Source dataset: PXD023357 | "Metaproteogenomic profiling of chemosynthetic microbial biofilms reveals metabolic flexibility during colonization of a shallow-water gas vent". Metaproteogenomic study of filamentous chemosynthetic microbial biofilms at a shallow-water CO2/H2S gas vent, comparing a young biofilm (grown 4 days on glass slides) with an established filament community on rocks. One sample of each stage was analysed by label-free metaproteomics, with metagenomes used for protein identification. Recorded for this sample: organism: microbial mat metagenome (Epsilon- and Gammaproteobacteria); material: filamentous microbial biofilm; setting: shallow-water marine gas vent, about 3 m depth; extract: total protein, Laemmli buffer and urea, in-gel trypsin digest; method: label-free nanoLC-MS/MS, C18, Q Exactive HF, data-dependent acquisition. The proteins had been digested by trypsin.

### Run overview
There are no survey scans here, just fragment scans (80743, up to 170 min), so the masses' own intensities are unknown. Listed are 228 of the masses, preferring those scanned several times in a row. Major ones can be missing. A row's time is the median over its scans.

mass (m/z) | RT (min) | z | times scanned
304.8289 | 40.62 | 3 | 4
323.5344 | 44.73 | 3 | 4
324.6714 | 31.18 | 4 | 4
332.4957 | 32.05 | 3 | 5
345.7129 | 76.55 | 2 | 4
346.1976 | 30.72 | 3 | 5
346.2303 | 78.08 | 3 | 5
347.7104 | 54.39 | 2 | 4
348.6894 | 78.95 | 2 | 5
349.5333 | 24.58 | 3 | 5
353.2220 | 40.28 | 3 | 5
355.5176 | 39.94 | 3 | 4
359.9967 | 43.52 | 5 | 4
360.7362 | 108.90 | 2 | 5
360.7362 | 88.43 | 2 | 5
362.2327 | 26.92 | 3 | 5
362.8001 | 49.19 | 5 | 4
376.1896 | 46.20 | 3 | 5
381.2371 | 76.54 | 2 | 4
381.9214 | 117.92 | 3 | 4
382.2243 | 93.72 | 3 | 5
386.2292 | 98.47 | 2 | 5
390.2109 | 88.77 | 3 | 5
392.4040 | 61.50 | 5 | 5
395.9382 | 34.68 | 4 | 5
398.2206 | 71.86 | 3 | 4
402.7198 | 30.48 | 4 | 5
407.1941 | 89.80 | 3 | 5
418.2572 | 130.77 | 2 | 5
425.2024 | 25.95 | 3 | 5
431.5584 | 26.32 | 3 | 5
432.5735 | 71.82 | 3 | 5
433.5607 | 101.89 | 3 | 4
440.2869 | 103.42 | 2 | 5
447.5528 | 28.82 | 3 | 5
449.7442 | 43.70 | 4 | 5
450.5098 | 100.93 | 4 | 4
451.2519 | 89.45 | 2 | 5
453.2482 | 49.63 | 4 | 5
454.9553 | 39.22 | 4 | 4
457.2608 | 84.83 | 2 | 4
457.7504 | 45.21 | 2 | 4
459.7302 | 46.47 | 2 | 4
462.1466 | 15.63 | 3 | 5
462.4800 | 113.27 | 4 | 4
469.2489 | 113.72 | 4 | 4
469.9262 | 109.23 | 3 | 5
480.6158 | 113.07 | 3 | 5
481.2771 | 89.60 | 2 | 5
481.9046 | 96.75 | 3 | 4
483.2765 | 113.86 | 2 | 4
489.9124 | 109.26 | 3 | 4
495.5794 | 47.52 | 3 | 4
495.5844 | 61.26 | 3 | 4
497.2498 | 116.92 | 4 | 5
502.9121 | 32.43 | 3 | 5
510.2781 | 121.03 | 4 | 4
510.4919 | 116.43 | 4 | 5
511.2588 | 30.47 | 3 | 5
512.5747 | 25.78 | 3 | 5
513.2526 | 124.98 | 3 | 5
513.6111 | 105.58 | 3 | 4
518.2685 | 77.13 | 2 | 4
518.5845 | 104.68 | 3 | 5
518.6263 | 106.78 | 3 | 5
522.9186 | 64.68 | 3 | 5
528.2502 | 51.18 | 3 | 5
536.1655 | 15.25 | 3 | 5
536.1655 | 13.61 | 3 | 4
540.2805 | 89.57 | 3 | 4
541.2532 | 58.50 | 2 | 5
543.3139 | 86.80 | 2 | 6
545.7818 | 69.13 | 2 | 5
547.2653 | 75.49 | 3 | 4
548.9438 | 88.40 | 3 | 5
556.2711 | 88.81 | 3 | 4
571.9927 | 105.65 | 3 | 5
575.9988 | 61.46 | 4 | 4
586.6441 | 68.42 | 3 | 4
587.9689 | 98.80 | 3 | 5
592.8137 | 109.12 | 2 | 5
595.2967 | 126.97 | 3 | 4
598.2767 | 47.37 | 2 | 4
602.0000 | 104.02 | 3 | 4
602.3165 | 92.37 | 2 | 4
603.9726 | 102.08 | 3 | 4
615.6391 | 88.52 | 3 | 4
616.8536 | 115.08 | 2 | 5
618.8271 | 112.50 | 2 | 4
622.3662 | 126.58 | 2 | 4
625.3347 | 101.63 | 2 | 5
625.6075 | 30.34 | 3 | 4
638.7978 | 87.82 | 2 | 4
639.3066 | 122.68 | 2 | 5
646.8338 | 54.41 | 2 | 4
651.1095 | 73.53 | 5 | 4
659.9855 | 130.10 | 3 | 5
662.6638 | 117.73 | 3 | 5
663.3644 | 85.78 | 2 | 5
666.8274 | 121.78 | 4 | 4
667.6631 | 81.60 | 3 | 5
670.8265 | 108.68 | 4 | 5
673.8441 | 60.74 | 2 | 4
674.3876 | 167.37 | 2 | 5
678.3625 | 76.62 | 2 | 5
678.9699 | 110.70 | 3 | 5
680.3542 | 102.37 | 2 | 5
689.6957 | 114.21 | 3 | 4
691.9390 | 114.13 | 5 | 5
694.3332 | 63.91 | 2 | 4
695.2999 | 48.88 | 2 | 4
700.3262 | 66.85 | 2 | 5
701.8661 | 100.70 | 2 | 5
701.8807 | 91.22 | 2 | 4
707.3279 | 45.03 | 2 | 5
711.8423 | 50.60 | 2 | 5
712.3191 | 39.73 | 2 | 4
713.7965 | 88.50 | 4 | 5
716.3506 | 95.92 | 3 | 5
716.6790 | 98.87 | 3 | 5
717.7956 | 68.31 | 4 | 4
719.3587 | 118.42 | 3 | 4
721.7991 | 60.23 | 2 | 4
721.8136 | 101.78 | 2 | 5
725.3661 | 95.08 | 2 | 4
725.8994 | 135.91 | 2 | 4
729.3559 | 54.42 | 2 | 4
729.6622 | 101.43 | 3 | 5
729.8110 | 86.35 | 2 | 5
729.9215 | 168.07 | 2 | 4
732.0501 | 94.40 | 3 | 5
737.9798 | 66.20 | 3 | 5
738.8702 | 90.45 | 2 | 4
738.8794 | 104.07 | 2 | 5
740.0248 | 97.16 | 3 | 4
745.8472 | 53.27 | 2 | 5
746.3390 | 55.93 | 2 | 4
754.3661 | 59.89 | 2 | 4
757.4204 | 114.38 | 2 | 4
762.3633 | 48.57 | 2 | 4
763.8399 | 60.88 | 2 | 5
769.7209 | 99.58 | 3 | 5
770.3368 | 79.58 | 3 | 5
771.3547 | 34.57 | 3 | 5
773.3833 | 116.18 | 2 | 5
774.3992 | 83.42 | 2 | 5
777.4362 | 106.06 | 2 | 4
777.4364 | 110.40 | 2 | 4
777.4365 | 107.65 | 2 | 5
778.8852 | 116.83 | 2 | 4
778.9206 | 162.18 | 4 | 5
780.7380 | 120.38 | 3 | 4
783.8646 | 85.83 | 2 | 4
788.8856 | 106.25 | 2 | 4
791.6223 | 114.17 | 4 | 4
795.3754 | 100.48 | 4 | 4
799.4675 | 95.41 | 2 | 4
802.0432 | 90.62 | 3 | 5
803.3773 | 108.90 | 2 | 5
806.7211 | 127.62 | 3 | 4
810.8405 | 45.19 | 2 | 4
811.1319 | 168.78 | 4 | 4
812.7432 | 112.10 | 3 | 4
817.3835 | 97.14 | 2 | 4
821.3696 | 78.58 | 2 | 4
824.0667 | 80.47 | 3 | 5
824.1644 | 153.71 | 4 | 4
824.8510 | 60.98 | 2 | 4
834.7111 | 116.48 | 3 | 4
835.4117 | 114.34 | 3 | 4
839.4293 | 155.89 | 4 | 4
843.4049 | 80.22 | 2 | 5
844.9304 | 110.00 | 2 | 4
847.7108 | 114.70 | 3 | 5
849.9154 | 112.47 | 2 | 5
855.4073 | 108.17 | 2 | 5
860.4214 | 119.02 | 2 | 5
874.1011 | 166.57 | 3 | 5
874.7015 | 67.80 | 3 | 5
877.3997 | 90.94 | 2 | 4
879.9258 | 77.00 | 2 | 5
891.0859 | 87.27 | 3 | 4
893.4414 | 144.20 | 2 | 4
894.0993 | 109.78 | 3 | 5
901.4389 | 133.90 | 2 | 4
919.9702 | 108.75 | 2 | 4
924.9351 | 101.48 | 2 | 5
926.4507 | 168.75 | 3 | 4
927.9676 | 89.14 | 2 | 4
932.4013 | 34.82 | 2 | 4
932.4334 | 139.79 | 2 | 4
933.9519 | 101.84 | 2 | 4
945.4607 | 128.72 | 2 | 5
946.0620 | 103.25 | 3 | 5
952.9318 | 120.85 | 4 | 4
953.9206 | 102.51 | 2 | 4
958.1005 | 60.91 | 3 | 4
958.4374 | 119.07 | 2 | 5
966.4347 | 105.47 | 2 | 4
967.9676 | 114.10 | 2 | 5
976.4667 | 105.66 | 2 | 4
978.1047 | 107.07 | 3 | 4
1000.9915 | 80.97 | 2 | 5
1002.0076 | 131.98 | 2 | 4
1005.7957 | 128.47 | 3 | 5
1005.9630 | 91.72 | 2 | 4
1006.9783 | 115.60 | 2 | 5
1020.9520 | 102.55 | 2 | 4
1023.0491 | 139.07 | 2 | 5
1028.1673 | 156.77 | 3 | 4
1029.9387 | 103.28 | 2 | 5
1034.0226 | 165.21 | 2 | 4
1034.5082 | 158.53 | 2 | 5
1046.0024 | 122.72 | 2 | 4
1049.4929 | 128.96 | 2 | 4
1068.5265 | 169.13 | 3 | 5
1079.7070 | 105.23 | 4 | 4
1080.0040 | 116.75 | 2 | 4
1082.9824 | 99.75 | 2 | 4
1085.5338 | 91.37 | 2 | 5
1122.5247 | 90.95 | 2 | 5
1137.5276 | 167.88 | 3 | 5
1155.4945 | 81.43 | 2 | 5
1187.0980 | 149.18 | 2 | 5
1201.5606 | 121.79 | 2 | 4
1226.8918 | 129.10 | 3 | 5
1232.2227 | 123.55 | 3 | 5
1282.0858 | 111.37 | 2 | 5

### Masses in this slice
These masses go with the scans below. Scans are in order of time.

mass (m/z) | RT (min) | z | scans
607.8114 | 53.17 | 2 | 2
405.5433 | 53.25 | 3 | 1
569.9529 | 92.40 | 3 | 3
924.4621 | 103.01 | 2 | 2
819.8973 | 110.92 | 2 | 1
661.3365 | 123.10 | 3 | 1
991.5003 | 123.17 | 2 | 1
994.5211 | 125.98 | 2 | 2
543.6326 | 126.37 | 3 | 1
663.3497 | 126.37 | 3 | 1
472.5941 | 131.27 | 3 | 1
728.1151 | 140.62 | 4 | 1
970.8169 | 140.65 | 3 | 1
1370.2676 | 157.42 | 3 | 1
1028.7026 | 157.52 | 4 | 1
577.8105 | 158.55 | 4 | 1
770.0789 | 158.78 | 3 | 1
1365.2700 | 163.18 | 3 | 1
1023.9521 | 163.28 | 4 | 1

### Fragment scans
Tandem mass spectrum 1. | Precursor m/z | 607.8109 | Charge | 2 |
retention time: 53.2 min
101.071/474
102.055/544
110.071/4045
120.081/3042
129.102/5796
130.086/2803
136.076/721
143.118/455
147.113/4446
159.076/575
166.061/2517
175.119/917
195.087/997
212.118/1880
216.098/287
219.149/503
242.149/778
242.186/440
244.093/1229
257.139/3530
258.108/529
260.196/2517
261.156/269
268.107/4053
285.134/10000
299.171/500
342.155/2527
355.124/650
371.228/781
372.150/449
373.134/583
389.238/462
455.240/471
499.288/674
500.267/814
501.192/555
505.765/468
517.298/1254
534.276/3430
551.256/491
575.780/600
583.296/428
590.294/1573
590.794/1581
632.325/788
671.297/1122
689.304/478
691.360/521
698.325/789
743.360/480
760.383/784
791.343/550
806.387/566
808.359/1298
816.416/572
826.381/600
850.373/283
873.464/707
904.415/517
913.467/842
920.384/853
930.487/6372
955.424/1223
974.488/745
Marked peaks: y1 (147.113), y2 (260.196), y3 (389.238), y4 (517.298), y5 (632.325), y6 (760.383), y7 (873.464), y8 (930.487), y9²⁺ (534.276), b2 (285.134), b3 (342.155), b4 (455.240), b5 (583.296), b6 (698.325), b7 (826.381), b8 (955.424), y1-H2O (129.102), y1-NH3 (130.086), y2-H2O (242.186), y3-H2O (371.228), y4-H2O (499.288), y4-NH3 (500.267), y6-NH3 (743.360), y8-NH3 (913.467), a2 (257.139), int(HG) (195.087), int(QD-CO) (216.098), int(IQ) (242.149), int(QD) (244.093), int(QE) (258.108), int(GIQ) (299.171), int(DQE-H2O) (355.124), int(QDQ) (372.150), int(DQE) (373.134), int(QDQE) (501.192), Imm-Q (101.071), Imm-E (102.055), Imm-H (110.071), Imm-F (120.081)
Possible identities:
  FHGIQDQEIK [uncertain, 55%]
  FHGLQDQEIK [uncertain, 45%]
These differ only by I and L, which have the same mass.

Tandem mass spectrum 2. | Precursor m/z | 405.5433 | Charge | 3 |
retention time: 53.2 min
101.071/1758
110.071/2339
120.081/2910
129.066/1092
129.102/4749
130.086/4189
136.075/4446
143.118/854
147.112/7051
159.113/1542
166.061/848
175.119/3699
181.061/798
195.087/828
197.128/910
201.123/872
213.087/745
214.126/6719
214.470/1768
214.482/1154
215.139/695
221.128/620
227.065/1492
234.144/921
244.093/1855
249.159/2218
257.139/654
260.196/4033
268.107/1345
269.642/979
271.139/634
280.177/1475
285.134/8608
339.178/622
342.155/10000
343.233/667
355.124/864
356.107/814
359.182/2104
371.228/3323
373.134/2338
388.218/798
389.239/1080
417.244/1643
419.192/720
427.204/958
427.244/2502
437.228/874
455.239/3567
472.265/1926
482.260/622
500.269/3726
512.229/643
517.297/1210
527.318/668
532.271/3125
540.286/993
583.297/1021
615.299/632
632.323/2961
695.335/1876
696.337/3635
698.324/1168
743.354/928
Marked peaks: y1 (147.112), y2 (260.196), y3 (389.239), y4 (517.297), y5 (632.323), b2 (285.134), b3 (342.155), b4 (455.239), b5 (583.297), b6 (698.324), y1-H2O (129.102), y1-NH3 (130.086), y3-H2O (371.228), y4-NH3 (500.269), y5-NH3 (615.299), y6-NH3 (743.354), b4-H2O (437.228), a2 (257.139), a4 (427.244), int(HG) (195.087), int(QD) (244.093), int(DQE-H2O) (355.124), int(DQE) (373.134), Imm-Q (101.071), Imm-H (110.071), Imm-F (120.081)
Possible identities:
  FHGIQDQEIK [uncertain, 55%]
  FHGLQDQEIK [uncertain, 45%]
These differ only by I and L, which have the same mass.

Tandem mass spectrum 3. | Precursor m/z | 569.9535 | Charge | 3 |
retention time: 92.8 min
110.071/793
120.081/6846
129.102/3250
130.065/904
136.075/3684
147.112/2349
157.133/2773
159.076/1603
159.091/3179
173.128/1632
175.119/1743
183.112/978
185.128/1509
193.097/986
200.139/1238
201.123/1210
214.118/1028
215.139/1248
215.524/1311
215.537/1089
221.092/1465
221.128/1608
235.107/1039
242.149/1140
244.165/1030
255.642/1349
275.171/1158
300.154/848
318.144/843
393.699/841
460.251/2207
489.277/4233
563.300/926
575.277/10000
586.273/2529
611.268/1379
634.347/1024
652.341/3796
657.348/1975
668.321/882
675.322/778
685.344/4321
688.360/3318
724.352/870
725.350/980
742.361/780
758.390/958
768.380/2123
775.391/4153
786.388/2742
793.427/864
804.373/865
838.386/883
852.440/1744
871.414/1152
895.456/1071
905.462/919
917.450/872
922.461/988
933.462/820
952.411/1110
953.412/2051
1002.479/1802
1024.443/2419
Marked peaks: y1 (147.112), y3 (275.171), y5 (460.251), y6 (575.277), y7 (688.360), y8 (775.391), y9 (922.461), b5 (586.273), b6 (685.344), b7 (786.388), b7²⁺ (393.699), b8 (933.462), y1-H2O (129.102), y2-H2O (200.139), y2-NH3 (201.123), b6-NH3 (668.321), b7-H2O (768.380), b9-H2O (1002.479), a6 (657.348), a7 (758.390), a8 (905.462), int(FS) (235.107), Imm-F (120.081)
Possible identities:
  SNRPMVTFSLN[Deamidated]GQGAK [secure, 99%]

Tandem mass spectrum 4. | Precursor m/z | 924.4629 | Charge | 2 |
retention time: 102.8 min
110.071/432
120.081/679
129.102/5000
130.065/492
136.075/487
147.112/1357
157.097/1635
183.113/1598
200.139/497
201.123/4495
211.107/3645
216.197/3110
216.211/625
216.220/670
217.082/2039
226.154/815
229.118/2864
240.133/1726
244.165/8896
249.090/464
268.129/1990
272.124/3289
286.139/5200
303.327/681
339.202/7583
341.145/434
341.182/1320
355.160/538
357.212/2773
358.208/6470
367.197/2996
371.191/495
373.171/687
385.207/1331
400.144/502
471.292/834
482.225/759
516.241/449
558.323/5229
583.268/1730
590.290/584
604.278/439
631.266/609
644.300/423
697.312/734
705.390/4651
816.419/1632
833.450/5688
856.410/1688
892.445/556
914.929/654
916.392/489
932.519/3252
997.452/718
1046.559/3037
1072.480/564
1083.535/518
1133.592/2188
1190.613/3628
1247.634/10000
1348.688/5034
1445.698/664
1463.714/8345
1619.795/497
Marked peaks: y1 (147.112), y2 (244.165), y3 (358.208), y4 (471.292), y5 (558.323), y6 (705.390), y7 (833.450), y8 (932.519), y9 (1046.559), y10 (1133.592), y11 (1190.613), y12 (1247.634), y13 (1348.688), y14 (1463.714), y16 (1619.795), b2 (229.118), b3 (286.139), b4 (385.207), b10 (916.392), y1-H2O (129.102), y2-H2O (226.154), y3-NH3 (341.182), y7-NH3 (816.419), y14-H2O (1445.698), b2-H2O (211.107), b3-H2O (268.129), b4-H2O (367.197), b5-H2O (482.225), b6-H2O (583.268), b8-H2O (697.312), b11-H2O (997.452), a2 (201.123), a4 (357.212), int(VG) (157.097), int(DT) (217.082), int(GVD) (272.124), int(VGVD) (371.191), int(GVDT) (373.171), Imm-F (120.081)
Possible identities:
  EVGVDTGGSNVQFSINPK [secure, 99%]

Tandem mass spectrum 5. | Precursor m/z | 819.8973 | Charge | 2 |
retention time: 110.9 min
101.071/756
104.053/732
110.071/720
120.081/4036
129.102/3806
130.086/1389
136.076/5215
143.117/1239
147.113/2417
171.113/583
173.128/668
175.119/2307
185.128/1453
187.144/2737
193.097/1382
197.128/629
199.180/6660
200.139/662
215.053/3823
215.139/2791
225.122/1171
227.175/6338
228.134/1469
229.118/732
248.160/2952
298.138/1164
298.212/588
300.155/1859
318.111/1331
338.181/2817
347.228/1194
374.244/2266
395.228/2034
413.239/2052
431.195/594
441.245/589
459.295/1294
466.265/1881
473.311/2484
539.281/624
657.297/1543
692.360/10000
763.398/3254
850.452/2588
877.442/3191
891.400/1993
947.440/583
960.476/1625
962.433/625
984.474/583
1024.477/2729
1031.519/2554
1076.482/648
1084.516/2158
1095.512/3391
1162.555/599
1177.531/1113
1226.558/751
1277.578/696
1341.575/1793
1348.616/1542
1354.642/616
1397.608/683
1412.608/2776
Marked peaks: y1 (147.113), y2 (248.160), y3 (395.228), y4 (466.265), y6 (692.360), y7 (763.398), y8 (877.442), y9 (1024.477), y10 (1095.512), y11 (1226.558), y12 (1341.575), y13 (1412.608), b2 (227.175), b3 (298.212), b4 (413.239), b9 (947.440), y1-H2O (129.102), y1-NH3 (130.086), y9-CH4SO (960.476), y10-CH4SO (1031.519), y11-CH4SO (1162.555), y12-CH4SO (1277.578), y13-CH4SO (1348.616), a2 (199.180), int(LA) (185.128), int(APE) (298.138), int(ADM) (318.111), int(LADM) (431.195), Imm-M (104.053), Imm-F (120.081)
Possible identities:
  ILADMAM[Oxidation]NAPEAFTK [secure, 99%]
Probably mixed in: EIGYTNAAYGFDYR (2+), giving y1 (175.119), b3 (300.155), y2 (338.181), y5 (657.297), y7 (891.400), y8 (962.433), y9 (1076.482), y10 (1177.531), y12 (1397.608)

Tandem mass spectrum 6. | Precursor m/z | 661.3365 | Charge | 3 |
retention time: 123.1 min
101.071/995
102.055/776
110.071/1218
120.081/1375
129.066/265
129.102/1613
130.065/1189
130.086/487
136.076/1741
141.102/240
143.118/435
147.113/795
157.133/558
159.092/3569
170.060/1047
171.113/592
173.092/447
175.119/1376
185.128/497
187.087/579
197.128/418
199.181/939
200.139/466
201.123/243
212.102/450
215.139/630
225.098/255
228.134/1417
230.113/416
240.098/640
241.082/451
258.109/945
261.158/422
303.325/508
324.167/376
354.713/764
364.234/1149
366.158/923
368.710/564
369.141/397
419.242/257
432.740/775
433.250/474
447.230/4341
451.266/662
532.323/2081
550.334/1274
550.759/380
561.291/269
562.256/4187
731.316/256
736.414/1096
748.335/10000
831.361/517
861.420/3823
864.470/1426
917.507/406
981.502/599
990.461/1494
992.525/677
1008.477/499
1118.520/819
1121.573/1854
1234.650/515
Marked peaks: y1 (175.119), y4 (447.230), y5 (562.256), y6 (748.335), y7 (861.420), y8 (990.461), y9 (1118.520), b3 (364.234), b4 (451.266), b5 (550.334), b6 (736.414), b6²⁺ (368.710), b7 (864.470), b7²⁺ (432.740), b8 (992.525), b9 (1121.573), b9²⁺ (561.291), b10 (1234.650), y6-NH3 (731.316), y6-NH3²⁺ (366.158), y9-H2O²⁺ (550.759), b5-H2O (532.323), a2 (199.181), int(HS) (225.098), int(QE-CO) (230.113), int(QE-H2O) (240.098), int(QE) (258.109), int(HSV) (324.167), Imm-Q (101.071), Imm-E (102.055), Imm-H (110.071), Imm-W (159.092)
Possible identities:
  LIHSVWQQEIWDSNAR [secure, 99%]

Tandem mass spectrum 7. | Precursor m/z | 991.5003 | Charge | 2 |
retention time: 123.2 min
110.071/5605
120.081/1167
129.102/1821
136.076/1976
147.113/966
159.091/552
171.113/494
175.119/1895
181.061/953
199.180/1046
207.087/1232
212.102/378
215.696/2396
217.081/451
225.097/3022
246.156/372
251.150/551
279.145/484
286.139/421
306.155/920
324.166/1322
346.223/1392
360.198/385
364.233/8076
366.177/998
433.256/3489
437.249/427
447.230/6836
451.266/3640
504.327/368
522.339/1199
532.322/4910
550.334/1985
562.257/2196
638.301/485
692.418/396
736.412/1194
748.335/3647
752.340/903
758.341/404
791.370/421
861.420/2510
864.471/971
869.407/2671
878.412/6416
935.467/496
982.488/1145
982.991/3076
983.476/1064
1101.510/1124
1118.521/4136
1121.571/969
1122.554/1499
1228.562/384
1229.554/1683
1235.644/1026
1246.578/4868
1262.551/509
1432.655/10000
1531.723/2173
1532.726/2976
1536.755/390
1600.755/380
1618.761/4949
The same neutral mass as scan 6, at another charge and at about the same time. Shared peaks include that scan's b7, b9, y1, y4, y5, y6, y7 and y9.
Marked peaks: y1 (175.119), y2 (246.156), y3 (360.198), y4 (447.230), y5 (562.257), y6 (748.335), y7 (861.420), y9 (1118.521), y10 (1246.578), y11 (1432.655), y12 (1531.723), y13 (1618.761), y14²⁺ (878.412), b3 (364.233), b4 (451.266), b5 (550.334), b6 (736.412), b7 (864.471), b9 (1121.571), y10-H2O (1228.562), y10-NH3 (1229.554), y13-H2O (1600.755), y14-H2O²⁺ (869.407), b3-H2O (346.223), b4-H2O (433.256), b5-H2O (532.322), a2 (199.180), a5 (522.339), precursor-H2O²⁺ (982.488), precursor-NH3²⁺ (982.991), int(HS-H2O) (207.087), int(HS) (225.097), int(IH) (251.150), int(HSV-H2O) (306.155), int(HSV) (324.166), int(IHSV) (437.249), Imm-H (110.071), Imm-W (159.091), y12 isotope (1532.726)
Possible identities:
  LIHSVWQQEIWDSNAR [secure, 99%]

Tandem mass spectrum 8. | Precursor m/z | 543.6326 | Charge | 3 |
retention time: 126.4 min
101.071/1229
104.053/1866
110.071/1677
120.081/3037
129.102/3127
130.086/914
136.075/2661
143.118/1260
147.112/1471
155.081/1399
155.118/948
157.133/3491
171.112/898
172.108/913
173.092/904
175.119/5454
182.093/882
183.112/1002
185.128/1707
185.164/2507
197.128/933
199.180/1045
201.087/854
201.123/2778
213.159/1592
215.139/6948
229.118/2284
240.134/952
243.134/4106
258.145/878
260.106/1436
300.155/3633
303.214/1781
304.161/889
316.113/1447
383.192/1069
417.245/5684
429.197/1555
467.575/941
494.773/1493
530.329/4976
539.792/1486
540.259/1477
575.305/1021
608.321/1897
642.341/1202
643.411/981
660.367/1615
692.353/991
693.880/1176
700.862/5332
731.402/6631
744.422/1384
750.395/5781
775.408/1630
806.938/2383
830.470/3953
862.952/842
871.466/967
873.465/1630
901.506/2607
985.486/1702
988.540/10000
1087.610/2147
Marked peaks: y1 (175.119), y2 (303.214), y5 (660.367), y6 (731.402), y7 (830.470), y8 (901.506), y9 (988.540), y9²⁺ (494.773), y10 (1087.610), y13²⁺ (693.880), b2 (243.134), b4 (429.197), a2 (215.139), int(VSA-H2O) (240.134), int(VSA) (258.145), int(ADL) (300.155), int(EAD) (316.113)
Possible identities:
  IEADLVSAVAEVEKR [secure, 99%]

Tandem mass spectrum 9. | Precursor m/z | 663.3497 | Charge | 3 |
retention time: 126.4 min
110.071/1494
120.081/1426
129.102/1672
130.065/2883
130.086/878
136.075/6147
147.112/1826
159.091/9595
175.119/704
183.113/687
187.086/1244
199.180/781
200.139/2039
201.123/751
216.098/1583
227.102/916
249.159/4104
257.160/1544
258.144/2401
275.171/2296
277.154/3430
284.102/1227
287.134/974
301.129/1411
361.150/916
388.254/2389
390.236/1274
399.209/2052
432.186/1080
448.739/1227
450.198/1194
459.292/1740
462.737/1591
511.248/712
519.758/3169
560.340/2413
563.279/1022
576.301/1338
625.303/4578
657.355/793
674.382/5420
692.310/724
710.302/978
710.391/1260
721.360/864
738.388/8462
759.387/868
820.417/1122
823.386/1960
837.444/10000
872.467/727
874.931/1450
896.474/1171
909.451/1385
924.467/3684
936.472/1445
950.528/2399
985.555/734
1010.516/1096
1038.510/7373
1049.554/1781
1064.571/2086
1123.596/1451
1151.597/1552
Marked peaks: y1 (147.112), y2 (275.171), y3 (388.254), y4 (459.292), y5 (560.340), y6 (674.382), y7 (837.444), y8 (950.528), y9 (1064.571), b3 (399.209), b5 (625.303), b6 (738.388), b7 (924.467), b7²⁺ (462.737), b8 (1038.510), b8²⁺ (519.758), b9 (1151.597), b9²⁺ (576.301), y1-H2O (129.102), y1-NH3 (130.086), y2-H2O (257.160), y2-NH3 (258.144), y7-NH3 (820.417), b6-NH3 (721.360), b8-NH3²⁺ (511.248), a6 (710.391), a7 (896.474), a8 (1010.516), a9 (1123.596), int(NT) (216.098), int(PE) (227.102), int(IY-CO) (249.159), int(IY) (277.154), int(NTA) (287.134), int(WN) (301.129), int(YNTA) (450.198), Imm-Y (136.075), Imm-W (159.091)
Possible identities:
  NQRPELWNIYNTAIQK [secure, 99%]

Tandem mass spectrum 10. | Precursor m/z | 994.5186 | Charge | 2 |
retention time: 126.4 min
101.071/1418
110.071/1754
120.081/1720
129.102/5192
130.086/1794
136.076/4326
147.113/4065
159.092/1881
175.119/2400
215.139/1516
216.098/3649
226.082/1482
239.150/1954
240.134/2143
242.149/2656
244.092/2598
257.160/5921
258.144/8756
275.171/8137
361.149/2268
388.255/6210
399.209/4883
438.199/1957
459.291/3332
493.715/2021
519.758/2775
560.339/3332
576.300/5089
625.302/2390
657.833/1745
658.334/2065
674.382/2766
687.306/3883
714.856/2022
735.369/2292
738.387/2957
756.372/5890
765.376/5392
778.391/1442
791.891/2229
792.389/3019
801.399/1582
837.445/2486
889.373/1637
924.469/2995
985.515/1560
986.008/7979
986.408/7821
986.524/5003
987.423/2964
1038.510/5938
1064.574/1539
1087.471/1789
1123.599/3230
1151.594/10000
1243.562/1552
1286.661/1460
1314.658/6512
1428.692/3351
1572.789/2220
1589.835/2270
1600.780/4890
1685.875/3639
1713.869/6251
Same neutral mass as scan 9, in a different charge state and at about the same time. The peaks in common include that scan's y1, y2, y3, y4, y5, y6, y7 and y9.
Marked peaks: y1 (147.113), y2 (275.171), y3 (388.255), y4 (459.291), y5 (560.339), y6 (674.382), y7 (837.445), y9 (1064.574), y13 (1589.835), b3 (399.209), b5 (625.302), b6 (738.387), b7 (924.469), b8 (1038.510), b8²⁺ (519.758), b9 (1151.594), b9²⁺ (576.300), b10 (1314.658), b10²⁺ (657.833), b11 (1428.692), b11²⁺ (714.856), b12²⁺ (765.376), b13 (1600.780), b14 (1713.869), y1-H2O (129.102), y1-NH3 (130.086), y2-H2O (257.160), y2-NH3 (258.144), y13-NH3 (1572.789), b2-NH3 (226.082), b12-H2O²⁺ (756.372), b13-H2O²⁺ (791.891), b13-NH3²⁺ (792.389), a9 (1123.599), a10 (1286.661), a14 (1685.875), precursor-H2O²⁺ (985.515), precursor-NH3²⁺ (986.008), int(NT) (216.098), int(IQ) (242.149), Imm-Q (101.071), Imm-Y (136.076), Imm-W (159.092), b10²⁺ isotope (658.334)
Possible identities:
  NQRPELWNIYNTAIQK [secure, 99%]
Probably mixed in: NELGIEHTTTM[Oxidation]PPENPSLPKEDWGSLTPSDYGEYR (4+), giving y1 (175.119), b2 (244.092), y5 (687.306), y7 (889.373), y9 (1087.471), b11 (1243.562)

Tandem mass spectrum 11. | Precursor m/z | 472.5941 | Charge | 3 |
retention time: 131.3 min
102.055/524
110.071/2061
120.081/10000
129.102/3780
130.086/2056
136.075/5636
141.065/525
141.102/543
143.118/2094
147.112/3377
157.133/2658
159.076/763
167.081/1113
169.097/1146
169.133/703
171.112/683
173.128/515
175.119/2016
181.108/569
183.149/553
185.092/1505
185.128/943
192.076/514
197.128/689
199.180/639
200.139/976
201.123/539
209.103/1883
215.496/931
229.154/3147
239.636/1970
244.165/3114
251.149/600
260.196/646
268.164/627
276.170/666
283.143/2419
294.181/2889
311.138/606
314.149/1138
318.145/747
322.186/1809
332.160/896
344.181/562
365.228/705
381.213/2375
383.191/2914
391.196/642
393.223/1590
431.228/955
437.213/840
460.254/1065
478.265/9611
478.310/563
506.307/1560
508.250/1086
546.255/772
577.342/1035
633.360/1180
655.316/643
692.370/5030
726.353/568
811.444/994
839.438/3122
Marked peaks: y1 (147.112), y2 (294.181), y3 (381.213), y4 (478.265), y4²⁺ (239.636), b2 (185.128), b4 (393.223), b5 (506.307), b6 (577.342), b7 (692.370), b8 (839.438), y1-H2O (129.102), y1-NH3 (130.086), y2-H2O (276.170), y4-H2O (460.254), a2 (157.133), a4 (365.228), a5 (478.310), a8 (811.444), int(PS-H2O) (167.081), int(VP-CO) (169.133), int(AH-CO) (181.108), int(PS) (185.092), int(VP) (197.128), int(AH) (209.103), int(HL) (251.149), int(PSF-H2O) (314.149), int(IAH) (322.186), int(PSF) (332.160), int(FVPS) (431.228), int(HLAD) (437.213), Imm-H (110.071), Imm-F (120.081)
Possible identities:
  AIAHLADFVPSFK [secure, 99%]

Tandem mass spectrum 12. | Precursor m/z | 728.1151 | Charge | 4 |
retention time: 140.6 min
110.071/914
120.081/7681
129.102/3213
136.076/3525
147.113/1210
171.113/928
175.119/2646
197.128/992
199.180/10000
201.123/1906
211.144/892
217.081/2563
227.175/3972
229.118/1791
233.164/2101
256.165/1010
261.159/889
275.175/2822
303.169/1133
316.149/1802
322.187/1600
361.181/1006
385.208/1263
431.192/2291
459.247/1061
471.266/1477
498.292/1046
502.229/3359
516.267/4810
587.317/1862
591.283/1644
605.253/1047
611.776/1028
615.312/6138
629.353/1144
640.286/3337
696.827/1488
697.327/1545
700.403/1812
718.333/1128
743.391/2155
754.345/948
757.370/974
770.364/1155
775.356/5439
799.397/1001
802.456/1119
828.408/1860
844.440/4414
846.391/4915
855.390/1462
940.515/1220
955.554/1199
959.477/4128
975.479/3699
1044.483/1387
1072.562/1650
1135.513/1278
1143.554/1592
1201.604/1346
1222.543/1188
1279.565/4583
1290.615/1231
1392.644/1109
Marked peaks: y1 (175.119), y2 (322.187), y3 (459.247), y4 (516.267), y5 (629.353), y6 (743.391), y7 (844.440), y8 (975.479), y9 (1135.513), y10 (1222.543), y10²⁺ (611.776), y11 (1279.565), y11²⁺ (640.286), y12 (1392.644), y12²⁺ (696.827), y13²⁺ (770.364), int(SEV) (316.149), Imm-H (110.071), Imm-F (120.081), y12²⁺ isotope (697.327)
Possible identities:
  KLSEVAGDKVDEVFIGSC[Carbamidomethyl]MTNIGHFR [secure, 99%]

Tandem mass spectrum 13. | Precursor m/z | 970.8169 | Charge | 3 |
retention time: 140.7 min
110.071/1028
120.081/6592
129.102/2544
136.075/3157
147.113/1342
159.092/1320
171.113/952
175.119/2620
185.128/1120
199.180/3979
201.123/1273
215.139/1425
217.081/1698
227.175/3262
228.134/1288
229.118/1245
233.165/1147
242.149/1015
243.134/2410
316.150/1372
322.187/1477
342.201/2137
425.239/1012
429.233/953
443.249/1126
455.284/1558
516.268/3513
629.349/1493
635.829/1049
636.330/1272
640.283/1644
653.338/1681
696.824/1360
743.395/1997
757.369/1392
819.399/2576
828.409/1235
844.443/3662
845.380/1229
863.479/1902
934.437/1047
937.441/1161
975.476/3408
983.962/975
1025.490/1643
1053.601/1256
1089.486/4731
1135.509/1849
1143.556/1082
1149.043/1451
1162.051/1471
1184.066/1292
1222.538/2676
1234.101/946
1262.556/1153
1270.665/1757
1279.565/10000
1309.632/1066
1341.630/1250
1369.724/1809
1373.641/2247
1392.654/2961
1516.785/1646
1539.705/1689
Marked peaks: y1 (175.119), y2 (322.187), y4 (516.268), y5 (629.349), y6 (743.395), y7 (844.443), y8 (975.476), y9 (1135.509), y10 (1222.538), y11 (1279.565), y11²⁺ (640.283), y12 (1392.654), y12²⁺ (696.824), y13 (1539.705), b12²⁺ (636.330), y11-NH3 (1262.556), int(VA) (171.113), int(LS) (201.123), int(SE) (217.081), int(NI) (228.134), int(EV) (229.118), int(SEV) (316.150), int(LSEV) (429.233), Imm-H (110.071), Imm-F (120.081)
Possible identities:
  KLSEVAGDKVDEVFIGSC[Carbamidomethyl]MTNIGHFR picked at isotope +1 [secure, 99%]

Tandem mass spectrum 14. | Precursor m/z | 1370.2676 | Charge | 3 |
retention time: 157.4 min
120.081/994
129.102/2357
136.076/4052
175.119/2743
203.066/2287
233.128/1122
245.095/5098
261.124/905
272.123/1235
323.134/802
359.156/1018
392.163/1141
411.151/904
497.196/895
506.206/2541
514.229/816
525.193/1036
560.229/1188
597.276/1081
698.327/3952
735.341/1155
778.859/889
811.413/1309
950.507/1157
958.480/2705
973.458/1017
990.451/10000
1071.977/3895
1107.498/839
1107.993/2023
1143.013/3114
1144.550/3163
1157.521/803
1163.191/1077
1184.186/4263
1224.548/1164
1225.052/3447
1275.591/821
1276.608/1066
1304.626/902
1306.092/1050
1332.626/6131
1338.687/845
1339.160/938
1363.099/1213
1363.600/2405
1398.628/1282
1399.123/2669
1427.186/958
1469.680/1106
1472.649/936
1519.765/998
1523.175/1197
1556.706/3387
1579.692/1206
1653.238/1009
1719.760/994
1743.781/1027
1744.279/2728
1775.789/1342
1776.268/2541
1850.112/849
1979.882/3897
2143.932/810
Marked peaks: y1 (175.119), y4 (597.276), y5 (698.327), y6 (811.413), y7 (958.480), y8 (1144.550), y9 (1275.591), y10 (1332.626), y11 (1469.680), y11²⁺ (735.341), y12 (1556.706), y12²⁺ (778.859), y13 (1719.760), y15 (1979.882), y15²⁺ (990.451), y16²⁺ (1071.977), y17²⁺ (1107.498), y18²⁺ (1143.013), y19²⁺ (1224.548), y20²⁺ (1306.092), y21²⁺ (1363.099), y22²⁺ (1398.628), y25²⁺ (1579.692), y26²⁺ (1653.238), b3 (272.123), b4 (359.156), b6 (560.229), a2 (129.102), int(DS) (203.066), int(YP-CO) (233.128), int(PM[Oxidation]) (245.095), int(YP) (261.124), int(PM[Oxidation]F) (392.163), int(NPM[Oxidation]F) (506.206), Imm-F (120.081), Imm-Y (136.076), y17²⁺ isotope (1107.993), y21²⁺ isotope (1363.600), y22²⁺ isotope (1399.123)
Possible identities:
  GVDSSNPM[Oxidation]FNTFANYYAAYPYYSHGMWFITQMYR [secure, 99%]

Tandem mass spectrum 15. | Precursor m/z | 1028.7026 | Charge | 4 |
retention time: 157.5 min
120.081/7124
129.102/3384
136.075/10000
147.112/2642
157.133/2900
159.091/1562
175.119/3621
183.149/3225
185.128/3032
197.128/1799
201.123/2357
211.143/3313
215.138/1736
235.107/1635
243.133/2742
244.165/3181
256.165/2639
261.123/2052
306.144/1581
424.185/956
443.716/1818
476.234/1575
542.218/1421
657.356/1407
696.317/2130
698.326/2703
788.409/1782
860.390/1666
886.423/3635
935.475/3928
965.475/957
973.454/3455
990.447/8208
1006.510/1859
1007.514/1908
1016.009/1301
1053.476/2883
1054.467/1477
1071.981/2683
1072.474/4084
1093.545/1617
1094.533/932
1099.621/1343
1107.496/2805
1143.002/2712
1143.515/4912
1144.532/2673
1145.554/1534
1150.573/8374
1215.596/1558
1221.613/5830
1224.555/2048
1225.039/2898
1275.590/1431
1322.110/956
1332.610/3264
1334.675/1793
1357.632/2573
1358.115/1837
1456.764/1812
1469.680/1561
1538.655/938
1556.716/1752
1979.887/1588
Marked peaks: y1 (175.119), y5 (698.326), y9 (1275.590), y10 (1332.610), y11 (1469.680), y12 (1556.716), y13²⁺ (860.390), y15 (1979.887), y15²⁺ (990.447), y16²⁺ (1071.981), y17²⁺ (1107.496), y18²⁺ (1143.002), y19²⁺ (1224.555), y25³⁺ (1053.476), b6-H2O (542.218), a2 (129.102), int(YAA) (306.144), int(YPY) (424.185), Imm-F (120.081), Imm-Y (136.075), Imm-W (159.091), y16²⁺ isotope (1072.474)
Possible identities:
  GVDSSNPM[Oxidation]FNTFANYYAAYPYYSHGMWFITQMYR picked at isotope +3 [probable, 85%]

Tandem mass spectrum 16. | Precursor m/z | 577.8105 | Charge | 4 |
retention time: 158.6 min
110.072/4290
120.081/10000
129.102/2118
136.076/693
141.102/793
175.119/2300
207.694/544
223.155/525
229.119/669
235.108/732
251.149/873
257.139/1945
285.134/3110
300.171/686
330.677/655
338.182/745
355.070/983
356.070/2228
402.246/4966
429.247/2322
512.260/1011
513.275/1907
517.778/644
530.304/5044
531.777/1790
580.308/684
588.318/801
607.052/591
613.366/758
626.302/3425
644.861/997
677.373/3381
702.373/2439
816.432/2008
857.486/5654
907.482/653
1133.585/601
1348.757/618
Marked peaks: y1 (175.119), y3 (402.246), y4 (530.304), y5 (677.373), y9 (1133.585), b2 (285.134), b4 (512.260), b5 (626.302), b9²⁺ (531.777), b10²⁺ (588.318), b11²⁺ (644.861), b12²⁺ (702.373), b14²⁺ (816.432), y4-NH3 (513.275), y5-NH3²⁺ (330.677), b8-H2O (907.482), a2 (257.139), int(HI-CO) (223.155), int(LD) (229.119), int(HI) (251.149), int(VTH) (338.182), Imm-H (110.072), Imm-F (120.081)
Possible identities:
  HFINNVVTHILDLDFQNIR [uncertain, 50%]
  HFLNNVVTHILDLDFQNIR [uncertain, 50%]
These differ only by I and L, which have the same mass.

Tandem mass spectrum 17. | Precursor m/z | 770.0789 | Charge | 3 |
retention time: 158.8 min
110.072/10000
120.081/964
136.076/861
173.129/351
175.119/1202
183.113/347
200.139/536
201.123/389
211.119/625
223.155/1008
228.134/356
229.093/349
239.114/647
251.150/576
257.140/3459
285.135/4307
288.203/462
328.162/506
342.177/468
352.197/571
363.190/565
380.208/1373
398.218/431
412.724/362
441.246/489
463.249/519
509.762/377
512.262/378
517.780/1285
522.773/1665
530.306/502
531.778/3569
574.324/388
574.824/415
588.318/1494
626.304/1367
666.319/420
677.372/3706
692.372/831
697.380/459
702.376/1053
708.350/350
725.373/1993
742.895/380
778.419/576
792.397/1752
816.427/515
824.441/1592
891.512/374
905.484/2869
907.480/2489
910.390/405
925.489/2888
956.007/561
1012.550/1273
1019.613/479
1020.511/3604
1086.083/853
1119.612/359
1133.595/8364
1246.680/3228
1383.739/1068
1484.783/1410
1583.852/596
Marked peaks: y1 (175.119), y2 (288.203), y4 (530.306), y5 (677.372), y6 (792.397), y7 (905.484), y8 (1020.511), y9 (1133.595), y10 (1246.680), y11 (1383.739), y11²⁺ (692.372), y12 (1484.783), y12²⁺ (742.895), y13 (1583.852), y16²⁺ (956.007), y17²⁺ (1012.550), y18²⁺ (1086.083), b2 (285.135), b3 (398.218), b4 (512.262), b5 (626.304), b6 (725.373), b6²⁺ (363.190), b7 (824.441), b7²⁺ (412.724), b8 (925.489), b8²⁺ (463.249), b9²⁺ (531.778), b10²⁺ (588.318), b12²⁺ (702.376), b14²⁺ (816.427), b3-H2O (380.208), b6-NH3 (708.350), b8-H2O (907.480), b9-H2O²⁺ (522.773), a2 (257.140), a6 (697.380), int(VT-CO) (173.129), int(VT-H2O) (183.113), int(IN-CO) (200.139), int(VT) (201.123), int(TH-CO) (211.119), int(HI-CO) (223.155), int(IN) (228.134), int(NN) (229.093), int(TH) (239.114), int(HI) (251.150), int(NNV) (328.162), int(INN) (342.177), int(THI) (352.197), int(INNV) (441.246), Imm-H (110.072), Imm-F (120.081)
Possible identities:
  HFINNVVTHILDLDFQNIR [uncertain, 50%]
  HFLNNVVTHILDLDFQNIR [uncertain, 50%]
These differ only by I and L, which have the same mass.

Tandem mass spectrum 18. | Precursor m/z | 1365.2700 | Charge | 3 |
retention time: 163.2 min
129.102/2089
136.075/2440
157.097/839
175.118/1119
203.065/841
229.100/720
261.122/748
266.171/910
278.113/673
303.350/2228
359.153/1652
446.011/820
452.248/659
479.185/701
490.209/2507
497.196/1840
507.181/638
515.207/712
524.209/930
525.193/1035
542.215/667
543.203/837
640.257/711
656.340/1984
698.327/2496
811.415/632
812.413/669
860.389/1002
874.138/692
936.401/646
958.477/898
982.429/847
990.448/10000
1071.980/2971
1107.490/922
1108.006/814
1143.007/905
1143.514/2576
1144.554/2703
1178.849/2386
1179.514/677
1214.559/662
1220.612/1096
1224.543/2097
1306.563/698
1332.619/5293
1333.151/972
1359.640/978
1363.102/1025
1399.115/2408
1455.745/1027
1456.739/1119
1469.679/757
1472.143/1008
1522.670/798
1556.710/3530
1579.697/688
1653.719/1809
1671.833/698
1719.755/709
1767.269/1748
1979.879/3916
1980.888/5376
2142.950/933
Marked peaks: y1 (175.118), y5 (698.327), y6 (811.415), y7 (958.477), y8 (1144.554), y10 (1332.619), y11 (1469.679), y12 (1556.710), y13 (1719.755), y13²⁺ (860.389), y15 (1979.879), y15²⁺ (990.448), y16 (2142.950), y16²⁺ (1071.980), y17²⁺ (1107.490), y18²⁺ (1143.007), y19²⁺ (1224.543), y21²⁺ (1363.102), y23²⁺ (1472.143), y24²⁺ (1522.670), y25²⁺ (1579.697), y28²⁺ (1767.269), b2 (157.097), b4 (359.153), b6-H2O (542.215), b6-NH3 (543.203), b7-NH3 (640.257), a2 (129.102), int(DS) (203.065), int(PM) (229.100), int(YP) (261.122), int(NY) (278.113), int(NPMF) (490.209), Imm-Y (136.075), y6 isotope (812.413), y18²⁺ isotope (1143.514), y15 isotope (1980.888)
Possible identities:
  GVDSSNPMFNTFANYYAAYPYYSHGMWFITQMYR picked at isotope +1 [secure, 99%]

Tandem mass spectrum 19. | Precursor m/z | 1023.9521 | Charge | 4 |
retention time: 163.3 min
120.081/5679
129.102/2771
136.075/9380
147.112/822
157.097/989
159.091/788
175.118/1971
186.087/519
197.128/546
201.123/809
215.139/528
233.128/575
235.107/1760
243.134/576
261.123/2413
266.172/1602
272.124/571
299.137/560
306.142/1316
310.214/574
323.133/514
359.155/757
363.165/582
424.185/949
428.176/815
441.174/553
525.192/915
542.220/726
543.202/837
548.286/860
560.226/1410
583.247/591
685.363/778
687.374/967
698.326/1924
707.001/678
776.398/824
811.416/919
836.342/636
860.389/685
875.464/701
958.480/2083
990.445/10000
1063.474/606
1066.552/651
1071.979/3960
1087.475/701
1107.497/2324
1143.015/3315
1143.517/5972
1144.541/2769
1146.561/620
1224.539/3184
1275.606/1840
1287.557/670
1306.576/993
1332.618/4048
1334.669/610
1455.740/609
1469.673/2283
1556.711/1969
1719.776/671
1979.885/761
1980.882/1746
Relative to scan 14, the neutral mass is about 16.00 Da lighter. The peaks in common include scan 14's y12, y13, y15, y15²⁺, y16²⁺, y17²⁺, y18²⁺ and y19²⁺.
Marked peaks: y1 (175.118), y5 (698.326), y6 (811.416), y7 (958.480), y9 (1275.606), y10 (1332.618), y11 (1469.673), y12 (1556.711), y13 (1719.776), y13²⁺ (860.389), y15 (1979.885), y15²⁺ (990.445), y16²⁺ (1071.979), y17²⁺ (1107.497), y18²⁺ (1143.015), y19²⁺ (1224.539), b2 (157.097), b3 (272.124), b4 (359.155), b6 (560.226), y16-NH3²⁺ (1063.474), b5-H2O (428.176), b6-H2O (542.220), b6-NH3 (543.202), a2 (129.102), int(AN) (186.087), int(IT-H2O) (197.128), int(IT) (215.139), int(YP-CO) (233.128), int(YA) (235.107), int(YP) (261.123), int(YAA) (306.142), int(FNT) (363.165), int(YPY) (424.185), int(NYY) (441.174), int(WFIT) (548.286), Imm-F (120.081), Imm-Y (136.075), Imm-W (159.091), y18²⁺ isotope (1143.517), y15 isotope (1980.882)
Possible identities:
  GVDSSNPMFNTFANYYAAYPYYSHGMWFITQMYR [secure, 99%]

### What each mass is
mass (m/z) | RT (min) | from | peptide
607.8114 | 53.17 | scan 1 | FHGIQDQEIK (I or L uncertain)
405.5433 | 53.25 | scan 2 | FHGIQDQEIK (I or L uncertain)
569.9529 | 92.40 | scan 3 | SNRPMVTFSLN[Deamidated]GQGAK
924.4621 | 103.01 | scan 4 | EVGVDTGGSNVQFSINPK
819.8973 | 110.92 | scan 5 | ILADMAM[Oxidation]NAPEAFTK
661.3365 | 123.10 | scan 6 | LIHSVWQQEIWDSNAR
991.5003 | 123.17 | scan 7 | LIHSVWQQEIWDSNAR
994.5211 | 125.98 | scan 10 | NQRPELWNIYNTAIQK
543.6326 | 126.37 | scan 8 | IEADLVSAVAEVEKR
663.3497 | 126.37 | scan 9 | NQRPELWNIYNTAIQK
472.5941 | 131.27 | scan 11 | AIAHLADFVPSFK
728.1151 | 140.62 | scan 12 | KLSEVAGDKVDEVFIGSC[Carbamidomethyl]MTNIGHFR
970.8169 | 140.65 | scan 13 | KLSEVAGDKVDEVFIGSC[Carbamidomethyl]MTNIGHFR picked at isotope +1
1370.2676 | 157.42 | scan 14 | GVDSSNPM[Oxidation]FNTFANYYAAYPYYSHGMWFITQMYR
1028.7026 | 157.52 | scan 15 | GVDSSNPM[Oxidation]FNTFANYYAAYPYYSHGMWFITQMYR picked at isotope +3
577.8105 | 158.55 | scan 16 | HFINNVVTHILDLDFQNIR (I or L uncertain)
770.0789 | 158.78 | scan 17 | HFINNVVTHILDLDFQNIR (I or L uncertain)
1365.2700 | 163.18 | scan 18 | GVDSSNPMFNTFANYYAAYPYYSHGMWFITQMYR picked at isotope +1
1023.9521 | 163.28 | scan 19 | GVDSSNPMFNTFANYYAAYPYYSHGMWFITQMYR